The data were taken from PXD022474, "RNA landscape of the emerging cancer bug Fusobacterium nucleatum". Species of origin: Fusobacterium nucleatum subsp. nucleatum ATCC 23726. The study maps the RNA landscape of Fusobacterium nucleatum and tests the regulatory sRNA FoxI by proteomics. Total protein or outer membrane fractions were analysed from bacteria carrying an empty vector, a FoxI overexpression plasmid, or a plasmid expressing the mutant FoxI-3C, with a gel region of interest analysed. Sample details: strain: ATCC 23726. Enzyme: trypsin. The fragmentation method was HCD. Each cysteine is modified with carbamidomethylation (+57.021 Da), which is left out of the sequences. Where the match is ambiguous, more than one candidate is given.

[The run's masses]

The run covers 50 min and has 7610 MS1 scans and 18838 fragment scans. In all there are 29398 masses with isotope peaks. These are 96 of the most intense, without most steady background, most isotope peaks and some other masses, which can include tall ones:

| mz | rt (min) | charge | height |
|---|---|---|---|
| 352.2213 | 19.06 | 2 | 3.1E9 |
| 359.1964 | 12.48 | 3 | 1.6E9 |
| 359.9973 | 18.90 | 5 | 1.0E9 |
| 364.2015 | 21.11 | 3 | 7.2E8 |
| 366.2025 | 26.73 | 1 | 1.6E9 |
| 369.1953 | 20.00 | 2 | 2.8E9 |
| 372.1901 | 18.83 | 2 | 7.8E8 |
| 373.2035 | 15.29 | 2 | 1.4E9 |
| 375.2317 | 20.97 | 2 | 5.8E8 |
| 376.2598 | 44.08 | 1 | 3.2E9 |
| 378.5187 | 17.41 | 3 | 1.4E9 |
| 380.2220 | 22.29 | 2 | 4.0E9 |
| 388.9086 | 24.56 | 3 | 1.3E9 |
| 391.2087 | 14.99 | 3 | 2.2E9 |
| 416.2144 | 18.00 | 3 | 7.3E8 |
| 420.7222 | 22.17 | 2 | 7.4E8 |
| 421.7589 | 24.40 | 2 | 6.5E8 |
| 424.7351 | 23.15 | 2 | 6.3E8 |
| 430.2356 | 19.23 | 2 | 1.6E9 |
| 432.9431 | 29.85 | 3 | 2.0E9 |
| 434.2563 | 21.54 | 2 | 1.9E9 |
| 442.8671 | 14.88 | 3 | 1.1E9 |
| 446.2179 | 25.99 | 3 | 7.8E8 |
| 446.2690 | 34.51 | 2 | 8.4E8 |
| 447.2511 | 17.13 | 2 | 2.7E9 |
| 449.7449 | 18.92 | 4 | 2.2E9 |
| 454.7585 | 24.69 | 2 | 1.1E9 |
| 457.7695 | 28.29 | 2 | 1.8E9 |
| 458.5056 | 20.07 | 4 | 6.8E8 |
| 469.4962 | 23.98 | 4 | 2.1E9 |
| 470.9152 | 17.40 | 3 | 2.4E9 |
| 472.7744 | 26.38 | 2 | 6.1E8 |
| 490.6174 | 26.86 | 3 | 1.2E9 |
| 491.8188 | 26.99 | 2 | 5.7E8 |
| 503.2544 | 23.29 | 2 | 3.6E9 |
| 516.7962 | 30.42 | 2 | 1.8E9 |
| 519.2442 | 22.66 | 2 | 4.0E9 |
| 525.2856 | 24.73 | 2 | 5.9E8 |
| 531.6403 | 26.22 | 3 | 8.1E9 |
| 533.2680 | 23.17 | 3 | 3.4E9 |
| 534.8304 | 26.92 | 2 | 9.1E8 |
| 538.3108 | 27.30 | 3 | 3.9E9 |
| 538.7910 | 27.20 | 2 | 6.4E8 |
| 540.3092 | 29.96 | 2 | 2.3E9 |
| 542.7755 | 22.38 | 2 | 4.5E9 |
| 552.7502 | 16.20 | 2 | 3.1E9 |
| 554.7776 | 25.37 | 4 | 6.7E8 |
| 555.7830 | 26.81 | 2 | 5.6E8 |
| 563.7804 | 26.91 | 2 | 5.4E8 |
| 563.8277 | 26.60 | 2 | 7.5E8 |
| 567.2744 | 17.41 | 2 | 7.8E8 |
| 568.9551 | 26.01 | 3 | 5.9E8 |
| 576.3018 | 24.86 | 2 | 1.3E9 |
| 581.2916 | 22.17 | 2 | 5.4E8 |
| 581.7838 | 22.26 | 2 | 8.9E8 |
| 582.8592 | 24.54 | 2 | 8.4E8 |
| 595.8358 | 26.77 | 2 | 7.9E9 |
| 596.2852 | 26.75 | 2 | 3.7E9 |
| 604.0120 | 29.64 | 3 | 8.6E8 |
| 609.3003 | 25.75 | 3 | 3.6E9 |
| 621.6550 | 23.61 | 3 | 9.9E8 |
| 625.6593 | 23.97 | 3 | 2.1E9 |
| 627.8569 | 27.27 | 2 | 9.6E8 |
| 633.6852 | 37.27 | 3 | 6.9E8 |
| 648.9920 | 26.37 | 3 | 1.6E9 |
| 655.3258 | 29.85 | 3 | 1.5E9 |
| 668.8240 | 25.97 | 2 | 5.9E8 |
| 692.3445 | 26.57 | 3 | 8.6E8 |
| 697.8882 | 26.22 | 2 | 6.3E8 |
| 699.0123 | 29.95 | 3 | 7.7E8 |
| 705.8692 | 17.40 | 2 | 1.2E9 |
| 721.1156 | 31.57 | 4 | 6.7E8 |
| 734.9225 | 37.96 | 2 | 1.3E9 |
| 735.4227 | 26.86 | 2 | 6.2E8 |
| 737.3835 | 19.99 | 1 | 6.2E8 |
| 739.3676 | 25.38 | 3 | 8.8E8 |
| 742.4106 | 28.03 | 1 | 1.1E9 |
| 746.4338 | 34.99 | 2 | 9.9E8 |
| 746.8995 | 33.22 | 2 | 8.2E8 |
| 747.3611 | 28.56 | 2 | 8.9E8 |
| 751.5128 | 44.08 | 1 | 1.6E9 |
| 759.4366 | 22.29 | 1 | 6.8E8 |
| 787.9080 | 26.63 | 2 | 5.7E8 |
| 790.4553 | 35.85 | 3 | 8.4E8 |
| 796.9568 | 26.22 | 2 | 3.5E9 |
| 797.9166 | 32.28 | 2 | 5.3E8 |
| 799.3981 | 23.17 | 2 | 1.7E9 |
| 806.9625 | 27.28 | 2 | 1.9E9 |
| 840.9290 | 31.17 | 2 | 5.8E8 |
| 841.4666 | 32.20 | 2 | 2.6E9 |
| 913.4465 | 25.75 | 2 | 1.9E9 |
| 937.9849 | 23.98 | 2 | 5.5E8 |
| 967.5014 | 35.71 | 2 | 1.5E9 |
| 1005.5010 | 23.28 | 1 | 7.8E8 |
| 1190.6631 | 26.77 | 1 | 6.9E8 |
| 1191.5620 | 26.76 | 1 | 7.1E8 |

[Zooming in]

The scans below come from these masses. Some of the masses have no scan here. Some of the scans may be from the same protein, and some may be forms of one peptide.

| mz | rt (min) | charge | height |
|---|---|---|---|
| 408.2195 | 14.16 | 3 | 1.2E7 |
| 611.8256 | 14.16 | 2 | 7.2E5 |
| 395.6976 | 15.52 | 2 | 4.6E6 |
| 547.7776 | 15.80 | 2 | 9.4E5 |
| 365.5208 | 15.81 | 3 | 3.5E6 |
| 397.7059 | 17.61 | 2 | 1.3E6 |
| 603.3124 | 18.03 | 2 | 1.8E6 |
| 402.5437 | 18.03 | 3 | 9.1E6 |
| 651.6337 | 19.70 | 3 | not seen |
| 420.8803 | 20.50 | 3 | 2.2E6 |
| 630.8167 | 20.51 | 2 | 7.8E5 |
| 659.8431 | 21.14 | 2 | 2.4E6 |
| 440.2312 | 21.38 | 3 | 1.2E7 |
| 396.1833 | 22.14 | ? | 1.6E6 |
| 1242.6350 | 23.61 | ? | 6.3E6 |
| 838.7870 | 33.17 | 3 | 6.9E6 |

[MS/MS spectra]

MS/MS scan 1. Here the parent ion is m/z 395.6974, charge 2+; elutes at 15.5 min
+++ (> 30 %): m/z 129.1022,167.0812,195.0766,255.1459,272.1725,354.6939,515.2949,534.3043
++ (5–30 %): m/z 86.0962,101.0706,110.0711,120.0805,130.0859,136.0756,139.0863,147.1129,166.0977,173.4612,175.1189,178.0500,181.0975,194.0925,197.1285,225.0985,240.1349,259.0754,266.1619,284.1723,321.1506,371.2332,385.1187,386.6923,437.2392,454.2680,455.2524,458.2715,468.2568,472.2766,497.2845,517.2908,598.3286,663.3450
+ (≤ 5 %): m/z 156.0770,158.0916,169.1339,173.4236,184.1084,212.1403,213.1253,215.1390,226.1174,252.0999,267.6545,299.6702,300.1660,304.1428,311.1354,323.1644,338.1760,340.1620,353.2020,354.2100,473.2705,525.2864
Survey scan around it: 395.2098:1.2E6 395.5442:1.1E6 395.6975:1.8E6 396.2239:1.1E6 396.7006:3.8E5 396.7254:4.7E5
Top hit: QM(+15.99)GSVPR
Confidence: 99%
Fragment ions:
| m/z | ion |
|---|---|
| 101.0706 | a1 |
| 158.0916 | y1-NH3 |
| 175.1189 | y1 |
| 255.1459 | y2-NH3 |
| 259.0754 | b2-NH3 |
| 272.1725 | y2 |
| 354.2100 | y3-NH3 |
| 371.2332 | y3 |
| 386.6923 | precursor-H2O 2+ |
| 458.2715 | y4 |
| 497.2845 | y5-H2O |
| 515.2949 | y5 |
| 598.3286 | y6-CH4SO |

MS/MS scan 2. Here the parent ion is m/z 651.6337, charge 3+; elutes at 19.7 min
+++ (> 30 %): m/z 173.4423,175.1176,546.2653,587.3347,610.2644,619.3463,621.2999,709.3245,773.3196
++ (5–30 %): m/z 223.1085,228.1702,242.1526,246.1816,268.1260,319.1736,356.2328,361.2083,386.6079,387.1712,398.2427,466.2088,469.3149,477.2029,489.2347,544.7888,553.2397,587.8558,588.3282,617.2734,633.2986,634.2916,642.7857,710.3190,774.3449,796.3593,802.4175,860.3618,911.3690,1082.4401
Top hit: VKQISSYGNDSYGSM(+15.99)SGR as its M+1 isotope
Confidence: 99%
Fragment ions:
| m/z | ion |
|---|---|
| 175.1176 | y1 |
| 228.1702 | b2 |
| 319.1736 | y3 |
| 356.2328 | b3 |
| 387.1712 | y7 2+ |
| 466.2088 | y4 |
| 469.3149 | b4 |
| 546.2653 | y6-CH4SO |
| 553.2397 | y5 |
| 610.2644 | y6 |
| 709.3245 | y7-CH4SO |
| 773.3196 | y7 |
| 796.3593 | y8-CH4SO |
| 860.3618 | y8 |

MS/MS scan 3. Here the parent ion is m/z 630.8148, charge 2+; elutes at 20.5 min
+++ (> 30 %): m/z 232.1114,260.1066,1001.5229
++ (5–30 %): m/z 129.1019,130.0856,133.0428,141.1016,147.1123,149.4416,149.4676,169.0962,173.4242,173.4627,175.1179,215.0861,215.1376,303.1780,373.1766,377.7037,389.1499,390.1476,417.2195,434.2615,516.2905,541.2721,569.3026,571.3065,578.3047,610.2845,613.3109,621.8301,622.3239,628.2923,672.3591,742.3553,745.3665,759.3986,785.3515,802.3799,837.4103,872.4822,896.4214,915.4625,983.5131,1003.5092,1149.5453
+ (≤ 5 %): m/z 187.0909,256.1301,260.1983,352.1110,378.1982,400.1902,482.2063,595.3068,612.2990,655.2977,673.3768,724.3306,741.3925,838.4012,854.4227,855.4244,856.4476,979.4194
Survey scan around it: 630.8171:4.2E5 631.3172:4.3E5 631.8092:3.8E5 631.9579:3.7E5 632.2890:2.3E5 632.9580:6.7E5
Top hit: CVEISTHSSLK
Confidence: 99%
Fragment ions:
| m/z | ion |
|---|---|
| 129.1019 | y1-H2O |
| 130.0856 | y1-NH3 |
| 133.0428 | a1 |
| 147.1123 | y1 |
| 232.1114 | a2 |
| 260.1066 | b2 |
| 260.1983 | y2 |
| 389.1499 | b3 |
| 434.2615 | y4 |
| 672.3591 | y6 |
| 741.3925 | y7-H2O |
| 759.3986 | y7 |
| 872.4822 | y8 |
| 983.5131 | y9-H2O |
| 1001.5229 | y9 |

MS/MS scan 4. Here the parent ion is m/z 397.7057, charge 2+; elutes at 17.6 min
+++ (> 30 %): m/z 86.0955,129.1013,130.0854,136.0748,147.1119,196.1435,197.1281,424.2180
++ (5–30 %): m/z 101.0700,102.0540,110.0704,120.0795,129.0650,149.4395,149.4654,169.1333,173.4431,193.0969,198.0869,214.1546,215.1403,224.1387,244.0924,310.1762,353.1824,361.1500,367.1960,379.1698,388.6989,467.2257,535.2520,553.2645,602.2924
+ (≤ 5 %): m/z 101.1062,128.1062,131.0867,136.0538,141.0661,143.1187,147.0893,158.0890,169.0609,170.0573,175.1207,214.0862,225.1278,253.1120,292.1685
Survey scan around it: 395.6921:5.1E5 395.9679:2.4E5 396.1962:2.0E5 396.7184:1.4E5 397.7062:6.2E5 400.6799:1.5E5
Top hit: QIEGGYK
Confidence: 99%
Fragment ions:
| m/z | ion |
|---|---|
| 86.0955 | imm(L/I) |
| 101.0700 | a1 |
| 101.1062 | imm(K) |
| 102.0540 | imm(E) |
| 129.1013 | y1-H2O |
| 130.0854 | y1-NH3 |
| 136.0748 | imm(Y) |
| 147.1119 | y1 |
| 214.1546 | a2 |
| 224.1387 | b2-H2O |
| 225.1278 | b2-NH3 |
| 244.0924 | int EGG |
| 310.1762 | y2 |
| 353.1824 | b3-H2O |
| 367.1960 | y3 |
| 388.6989 | precursor-H2O 2+ |
| 424.2180 | y4 |
| 467.2257 | b5-H2O |
| 535.2520 | y5-H2O |
| 553.2645 | y5 |

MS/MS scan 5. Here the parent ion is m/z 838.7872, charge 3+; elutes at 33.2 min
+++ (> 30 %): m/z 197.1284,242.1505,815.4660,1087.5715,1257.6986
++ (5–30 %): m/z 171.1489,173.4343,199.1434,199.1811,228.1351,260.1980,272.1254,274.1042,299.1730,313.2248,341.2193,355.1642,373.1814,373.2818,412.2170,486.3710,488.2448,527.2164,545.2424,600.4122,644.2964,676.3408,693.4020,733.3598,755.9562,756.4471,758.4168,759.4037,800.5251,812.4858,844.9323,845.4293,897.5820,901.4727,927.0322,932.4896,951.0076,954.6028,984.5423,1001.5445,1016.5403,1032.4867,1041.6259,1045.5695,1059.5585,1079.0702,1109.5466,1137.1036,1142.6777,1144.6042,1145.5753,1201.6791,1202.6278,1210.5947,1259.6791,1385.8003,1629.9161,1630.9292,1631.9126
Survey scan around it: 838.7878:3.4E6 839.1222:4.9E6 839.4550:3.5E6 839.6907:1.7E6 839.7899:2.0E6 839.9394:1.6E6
Top hit: AAVVGDTVGDPFKDTSGPSLNILIK
Confidence: 99%
Fragment ions:
| m/z | ion |
|---|---|
| 171.1489 | int VV-CO |
| 199.1434 | int VV |
| 228.1351 | int LN |
| 242.1505 | b3 |
| 260.1980 | y2 |
| 272.1254 | int VGD |
| 274.1042 | int GDT |
| 313.2248 | a4 |
| 341.2193 | b4 |
| 373.2818 | y3 |
| 412.2170 | int PSLN |
| 486.3710 | y4 |
| 600.4122 | y5 |
| 693.4020 | y13 2+ |
| 758.4168 | y14-NH3 2+ |
| 800.5251 | y7 |
| 815.4660 | y15 2+ |
| 897.5820 | y8 |
| 901.4727 | y17 2+ |
| 951.0076 | y18 2+ |
| 954.6028 | y9 |
| 1001.5445 | y19 2+ |
| 1041.6259 | y10 |
| 1079.0702 | y21-NH3 2+ |
| 1087.5715 | y21 2+ |
| 1137.1036 | y22 2+ |
| 1142.6777 | y11 |
| 1257.6986 | y12 |
| 1385.8003 | y13 |
| 1629.9161 | y15 |
| 1630.9292 | y15 iso1 |

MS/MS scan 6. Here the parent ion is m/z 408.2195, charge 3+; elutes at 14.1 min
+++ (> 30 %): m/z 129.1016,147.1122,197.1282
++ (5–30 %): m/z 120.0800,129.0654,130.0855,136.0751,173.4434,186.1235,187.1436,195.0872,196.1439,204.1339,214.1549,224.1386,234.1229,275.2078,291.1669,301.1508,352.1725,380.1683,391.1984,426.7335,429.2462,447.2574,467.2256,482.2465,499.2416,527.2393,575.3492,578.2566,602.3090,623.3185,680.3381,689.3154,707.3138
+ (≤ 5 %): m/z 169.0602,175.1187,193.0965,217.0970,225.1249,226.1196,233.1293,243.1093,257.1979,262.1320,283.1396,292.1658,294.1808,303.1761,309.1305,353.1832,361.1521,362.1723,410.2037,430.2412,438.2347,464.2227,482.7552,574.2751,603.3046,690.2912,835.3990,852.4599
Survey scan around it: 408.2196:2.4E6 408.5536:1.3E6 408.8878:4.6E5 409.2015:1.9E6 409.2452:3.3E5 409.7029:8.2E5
Top hit: QIEGGYKGDKK
Confidence: 99%
Fragment ions:
| m/z | ion |
|---|---|
| 129.1016 | y1-H2O |
| 130.0855 | y1-NH3 |
| 136.0751 | imm(Y) |
| 147.1122 | y1 |
| 214.1549 | a2 |
| 224.1386 | b2-H2O |
| 225.1249 | b2-NH3 |
| 257.1979 | y2-H2O |
| 275.2078 | y2 |
| 301.1508 | int KGD |
| 353.1832 | b3-H2O |
| 410.2037 | b4-H2O |
| 426.7335 | y8 2+ |
| 429.2462 | y4-H2O |
| 447.2574 | y4 |
| 467.2256 | b5-H2O |
| 482.2465 | y9-H2O 2+ |
| 575.3492 | y5 |
| 852.4599 | y8 |
Probably co-isolated: HGGGAFSGK, 2+, precursor 409.20. Ions: b2 195.0872, y2 204.1339, y3 291.1669, b4 309.1305, b5 380.1683, y4 438.2347, b6 527.2393, y7 623.3185, y8 680.3381

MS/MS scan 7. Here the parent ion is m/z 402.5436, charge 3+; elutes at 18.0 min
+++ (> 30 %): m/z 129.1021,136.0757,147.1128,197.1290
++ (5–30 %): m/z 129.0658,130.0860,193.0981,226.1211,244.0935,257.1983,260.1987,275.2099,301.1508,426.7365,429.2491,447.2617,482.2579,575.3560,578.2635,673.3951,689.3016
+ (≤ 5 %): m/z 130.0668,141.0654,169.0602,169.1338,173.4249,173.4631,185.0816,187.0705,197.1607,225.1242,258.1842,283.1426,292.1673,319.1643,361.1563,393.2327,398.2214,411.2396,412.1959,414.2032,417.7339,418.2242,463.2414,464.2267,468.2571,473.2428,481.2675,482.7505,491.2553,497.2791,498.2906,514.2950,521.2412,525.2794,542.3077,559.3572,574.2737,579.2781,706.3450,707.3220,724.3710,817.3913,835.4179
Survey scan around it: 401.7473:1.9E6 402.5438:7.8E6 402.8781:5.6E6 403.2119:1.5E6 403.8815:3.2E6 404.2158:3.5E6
Compared with scan 6, the neutral mass is about 17.03 Da lighter. The peaks in common include scan 6's y1, y2, y4, y5 and y8 2+.
Top hit: (-17.03)-QIEGGYKGDKK
Confidence: 99%
Fragment ions:
| m/z | ion |
|---|---|
| 129.1021 | y1-H2O |
| 130.0860 | y1-NH3 |
| 136.0757 | imm(Y) |
| 147.1128 | y1 |
| 169.0602 | int EG-H2O |
| 187.0705 | int EG |
| 197.1290 | a2 |
| 225.1242 | b2 |
| 244.0935 | int EGG |
| 257.1983 | y2-H2O |
| 258.1842 | y2-NH3 |
| 275.2099 | y2 |
| 292.1673 | int YK |
| 301.1508 | int KGD |
| 398.2214 | y7 2+ |
| 417.7339 | y8-H2O 2+ |
| 418.2242 | y8-NH3 2+ |
| 426.7365 | y8 2+ |
| 429.2491 | y4-H2O |
| 447.2617 | y4 |
| 482.2579 | y9-H2O 2+ |
| 482.7505 | y9-NH3 2+ |
| 491.2553 | y9 2+ |
| 575.3560 | y5 |
| 835.4179 | y8-NH3 |

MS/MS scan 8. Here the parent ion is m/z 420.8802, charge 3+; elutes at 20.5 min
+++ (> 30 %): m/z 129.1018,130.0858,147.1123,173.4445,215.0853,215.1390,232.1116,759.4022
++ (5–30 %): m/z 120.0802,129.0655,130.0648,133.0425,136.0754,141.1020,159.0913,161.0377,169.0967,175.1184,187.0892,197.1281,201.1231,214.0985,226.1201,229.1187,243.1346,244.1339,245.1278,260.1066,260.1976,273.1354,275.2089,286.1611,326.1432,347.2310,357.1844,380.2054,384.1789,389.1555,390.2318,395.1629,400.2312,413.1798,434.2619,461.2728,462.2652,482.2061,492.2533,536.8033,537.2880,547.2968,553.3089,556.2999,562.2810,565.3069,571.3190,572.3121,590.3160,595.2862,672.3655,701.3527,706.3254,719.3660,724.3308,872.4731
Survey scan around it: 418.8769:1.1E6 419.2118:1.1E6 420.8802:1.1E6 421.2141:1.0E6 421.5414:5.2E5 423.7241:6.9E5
The same neutral mass as scan 3, at another charge and at about the same time. The peaks in common include that scan's b2, b3, y1, y2, y4, y6, y7 and y8.
Top hit: CVEISTHSSLK
Confidence: 99%
Fragment ions:
| m/z | ion |
|---|---|
| 129.1018 | y1-H2O |
| 130.0858 | y1-NH3 |
| 133.0425 | a1 |
| 147.1123 | y1 |
| 232.1116 | a2 |
| 260.1066 | b2 |
| 260.1976 | y2 |
| 286.1611 | y5 2+ |
| 347.2310 | y3 |
| 380.2054 | y7 2+ |
| 389.1555 | b3 |
| 413.1798 | int STHS |
| 434.2619 | y4 |
| 492.2533 | y9-H2O 2+ |
| 553.3089 | y5-H2O |
| 571.3190 | y5 |
| 672.3655 | y6 |
| 759.4022 | y7 |
| 872.4731 | y8 |

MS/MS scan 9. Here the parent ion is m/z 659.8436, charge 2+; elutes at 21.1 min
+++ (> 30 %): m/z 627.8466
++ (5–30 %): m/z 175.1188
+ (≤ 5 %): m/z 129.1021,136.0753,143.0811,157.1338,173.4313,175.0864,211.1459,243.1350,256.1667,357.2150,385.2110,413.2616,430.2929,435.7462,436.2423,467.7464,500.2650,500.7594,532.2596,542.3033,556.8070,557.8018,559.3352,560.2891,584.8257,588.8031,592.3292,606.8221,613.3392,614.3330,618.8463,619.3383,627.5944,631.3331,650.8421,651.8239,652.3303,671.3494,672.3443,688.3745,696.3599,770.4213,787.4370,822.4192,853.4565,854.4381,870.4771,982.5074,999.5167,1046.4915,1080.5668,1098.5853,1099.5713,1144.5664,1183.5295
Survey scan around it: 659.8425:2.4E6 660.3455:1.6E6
Top hit: AAIEM(+15.99)VEEVRR
Confidence: 99%
Fragment ions:
| m/z | ion |
|---|---|
| 143.0811 | b2 |
| 175.1188 | y1 |
| 256.1667 | b3 |
| 357.2150 | a4 |
| 385.2110 | b4 |
| 413.2616 | y3-NH3 |
| 430.2929 | y3 |
| 435.7462 | y7-CH4SO 2+ |
| 467.7464 | y7 2+ |
| 500.2650 | y8-CH4SO 2+ |
| 532.2596 | y8 2+ |
| 542.3033 | y4-NH3 |
| 556.8070 | y9-CH4SO 2+ |
| 559.3352 | y4 |
| 588.8031 | y9 2+ |
| 627.8466 | precursor-CH4SO 2+ |
| 650.8421 | precursor-H2O 2+ |
| 671.3494 | y5-NH3 |
| 688.3745 | y5 |
| 696.3599 | b7-CH4SO |
| 770.4213 | y6-NH3 |
| 787.4370 | y6 |
| 870.4771 | y7-CH4SO |
| 999.5167 | y8-CH4SO |
| 1046.4915 | y8-NH3 |
| 1080.5668 | b10-CH4SO |
| 1144.5664 | b10 |

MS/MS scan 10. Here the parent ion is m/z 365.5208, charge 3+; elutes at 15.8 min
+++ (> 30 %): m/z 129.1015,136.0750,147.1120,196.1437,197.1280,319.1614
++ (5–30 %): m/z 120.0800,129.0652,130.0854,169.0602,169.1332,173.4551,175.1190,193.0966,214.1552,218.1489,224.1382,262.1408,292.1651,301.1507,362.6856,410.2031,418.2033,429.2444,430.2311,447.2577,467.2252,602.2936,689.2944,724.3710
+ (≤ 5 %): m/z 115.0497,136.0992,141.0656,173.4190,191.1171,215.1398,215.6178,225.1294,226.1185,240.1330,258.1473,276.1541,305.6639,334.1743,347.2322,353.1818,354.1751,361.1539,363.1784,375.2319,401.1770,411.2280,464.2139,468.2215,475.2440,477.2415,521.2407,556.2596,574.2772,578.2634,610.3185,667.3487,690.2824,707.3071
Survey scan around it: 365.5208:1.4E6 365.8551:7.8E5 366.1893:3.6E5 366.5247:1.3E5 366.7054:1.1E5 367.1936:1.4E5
Relative to scan 6, the neutral mass is about 128.10 Da lighter. The peaks in common include that scan's y1. Shifted by that mass, divided by the ion's charge: scan 6's y4 to 319.1614 (y3 here), y5 to 447.2577 (y4 here), y8 to 724.3710 (y7 here), y8 2+ to 362.6856 (y7 2+ here).
Top hit: QIEGGYKGDK
Confidence: 99%
Fragment ions:
| m/z | ion |
|---|---|
| 115.0497 | int GG |
| 129.1015 | y1-H2O |
| 130.0854 | y1-NH3 |
| 136.0750 | imm(Y) |
| 147.1120 | y1 |
| 214.1552 | a2 |
| 215.6178 | y4-NH3 2+ |
| 224.1382 | b2-H2O |
| 262.1408 | y2 |
| 292.1651 | int YK |
| 301.1507 | y3-H2O |
| 305.6639 | y5 2+ |
| 319.1614 | y3 |
| 334.1743 | y6 2+ |
| 353.1818 | b3-H2O |
| 354.1751 | y7-NH3 2+ |
| 362.6856 | y7 2+ |
| 410.2031 | b4-H2O |
| 418.2033 | y8-H2O 2+ |
| 429.2444 | y4-H2O |
| 430.2311 | y4-NH3 |
| 447.2577 | y4 |
| 464.2139 | int YKGD |
| 467.2252 | b5-H2O |
| 610.3185 | y5 |
| 667.3487 | y6 |
| 724.3710 | y7 |

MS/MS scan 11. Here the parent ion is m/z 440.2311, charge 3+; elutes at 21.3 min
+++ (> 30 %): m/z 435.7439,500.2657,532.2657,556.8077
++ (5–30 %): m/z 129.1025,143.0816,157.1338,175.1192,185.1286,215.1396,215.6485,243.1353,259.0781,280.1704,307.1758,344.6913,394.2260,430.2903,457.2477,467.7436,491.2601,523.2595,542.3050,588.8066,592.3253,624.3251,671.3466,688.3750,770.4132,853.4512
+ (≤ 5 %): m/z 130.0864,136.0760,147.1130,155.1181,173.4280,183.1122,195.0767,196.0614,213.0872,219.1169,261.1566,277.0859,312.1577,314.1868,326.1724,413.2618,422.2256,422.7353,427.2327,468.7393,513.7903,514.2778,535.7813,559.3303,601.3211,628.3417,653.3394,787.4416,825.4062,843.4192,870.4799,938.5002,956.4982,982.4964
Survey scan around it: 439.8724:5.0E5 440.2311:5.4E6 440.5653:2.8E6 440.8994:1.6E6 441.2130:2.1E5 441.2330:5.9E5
Same neutral mass as scan 9, in a different charge state and at about the same time. Shared peaks include that scan's y1, y3, y4, y5, y6, y7 2+, y8 2+ and y9 2+.
Top hit: AAIEM(+15.99)VEEVRR
Confidence: 99%
Fragment ions:
| m/z | ion |
|---|---|
| 143.0816 | b2 |
| 175.1192 | y1 |
| 215.6485 | y3 2+ |
| 280.1704 | y4 2+ |
| 344.6913 | y5 2+ |
| 394.2260 | y6 2+ |
| 413.2618 | y3-NH3 |
| 430.2903 | y3 |
| 435.7439 | y7-CH4SO 2+ |
| 467.7436 | y7 2+ |
| 500.2657 | y8-CH4SO 2+ |
| 523.2595 | y8-H2O 2+ |
| 532.2657 | y8 2+ |
| 542.3050 | y4-NH3 |
| 556.8077 | y9-CH4SO 2+ |
| 559.3303 | y4 |
| 588.8066 | y9 2+ |
| 592.3253 | y10-CH4SO 2+ |
| 624.3251 | y10 2+ |
| 671.3466 | y5-NH3 |
| 688.3750 | y5 |
| 770.4132 | y6-NH3 |
| 787.4416 | y6 |
| 825.4062 | b8-CH4SO |
| 870.4799 | y7-CH4SO |

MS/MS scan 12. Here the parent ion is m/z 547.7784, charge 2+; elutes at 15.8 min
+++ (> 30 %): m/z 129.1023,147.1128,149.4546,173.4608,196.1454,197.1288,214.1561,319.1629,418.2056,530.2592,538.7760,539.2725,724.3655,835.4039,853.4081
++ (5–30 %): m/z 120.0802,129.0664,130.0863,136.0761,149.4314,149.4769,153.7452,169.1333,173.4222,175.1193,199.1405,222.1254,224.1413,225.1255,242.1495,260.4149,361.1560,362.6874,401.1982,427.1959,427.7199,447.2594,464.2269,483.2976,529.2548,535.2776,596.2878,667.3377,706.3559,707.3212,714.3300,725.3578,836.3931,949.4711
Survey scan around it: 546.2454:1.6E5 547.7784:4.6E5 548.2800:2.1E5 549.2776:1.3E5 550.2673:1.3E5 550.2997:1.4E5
Same neutral mass as scan 10, in a different charge state and at about the same time. The peaks in common include scan 10's y1, y3, y4, y6, y7 and y7 2+.
Top hit: QIEGGYKGDK
Confidence: 99%
Fragment ions:
| m/z | ion |
|---|---|
| 129.1023 | y1-H2O |
| 130.0863 | y1-NH3 |
| 136.0761 | imm(Y) |
| 147.1128 | y1 |
| 214.1561 | a2 |
| 224.1413 | b2-H2O |
| 225.1255 | b2-NH3 |
| 242.1495 | b2 |
| 319.1629 | y3 |
| 362.6874 | y7 2+ |
| 418.2056 | y8-H2O 2+ |
| 447.2594 | y4 |
| 538.7760 | precursor-H2O 2+ |
| 539.2725 | precursor-NH3 2+ |
| 667.3377 | y6 |
| 706.3559 | y7-H2O |
| 724.3655 | y7 |
| 835.4039 | y8-H2O |
| 836.3931 | y8-NH3 |
| 853.4081 | y8 |
| 949.4711 | y9-NH3 |

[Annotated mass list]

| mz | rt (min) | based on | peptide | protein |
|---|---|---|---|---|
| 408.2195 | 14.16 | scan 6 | QIEGGYKGDKK | hppA |
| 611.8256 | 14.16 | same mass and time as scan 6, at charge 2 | QIEGGYKGDKK | hppA |
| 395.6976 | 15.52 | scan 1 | QM(+15.99)GSVPR | tnaA |
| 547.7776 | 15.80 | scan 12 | QIEGGYKGDK | hppA |
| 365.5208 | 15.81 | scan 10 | QIEGGYKGDK | hppA |
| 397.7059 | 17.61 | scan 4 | QIEGGYK | hppA |
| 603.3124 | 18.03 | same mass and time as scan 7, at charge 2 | (-17.03)-QIEGGYKGDKK | hppA |
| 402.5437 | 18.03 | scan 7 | (-17.03)-QIEGGYKGDKK | hppA |
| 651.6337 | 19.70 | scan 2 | VKQISSYGNDSYGSM(+15.99)SGR as its M+1 isotope | tnaA |
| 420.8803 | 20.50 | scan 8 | CVEISTHSSLK | hppA |
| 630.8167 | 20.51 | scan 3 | CVEISTHSSLK | hppA |
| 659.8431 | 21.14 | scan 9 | AAIEM(+15.99)VEEVRR | hppA |
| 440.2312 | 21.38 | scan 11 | AAIEM(+15.99)VEEVRR | hppA |
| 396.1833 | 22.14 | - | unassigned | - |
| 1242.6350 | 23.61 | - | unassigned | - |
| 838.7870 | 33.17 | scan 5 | AAVVGDTVGDPFKDTSGPSLNILIK | hppA |

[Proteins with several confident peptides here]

- Scans 1 and 2: 2 peptides of Beta-eliminating lyase (tnaA, D5RF17). These scans cover residues 189-195 and 361-378 of its 545 residues.
- Scans 3, 4, 5, 6, 7, 8, 9, 10, 11 and 12: 6 peptides of Putative K(+)-stimulated pyrophosphate-energized sodium pump (hppA, Q8RHJ2). These scans cover residues 518-528, 548-558, 613-623 and 630-654 of its 671 residues.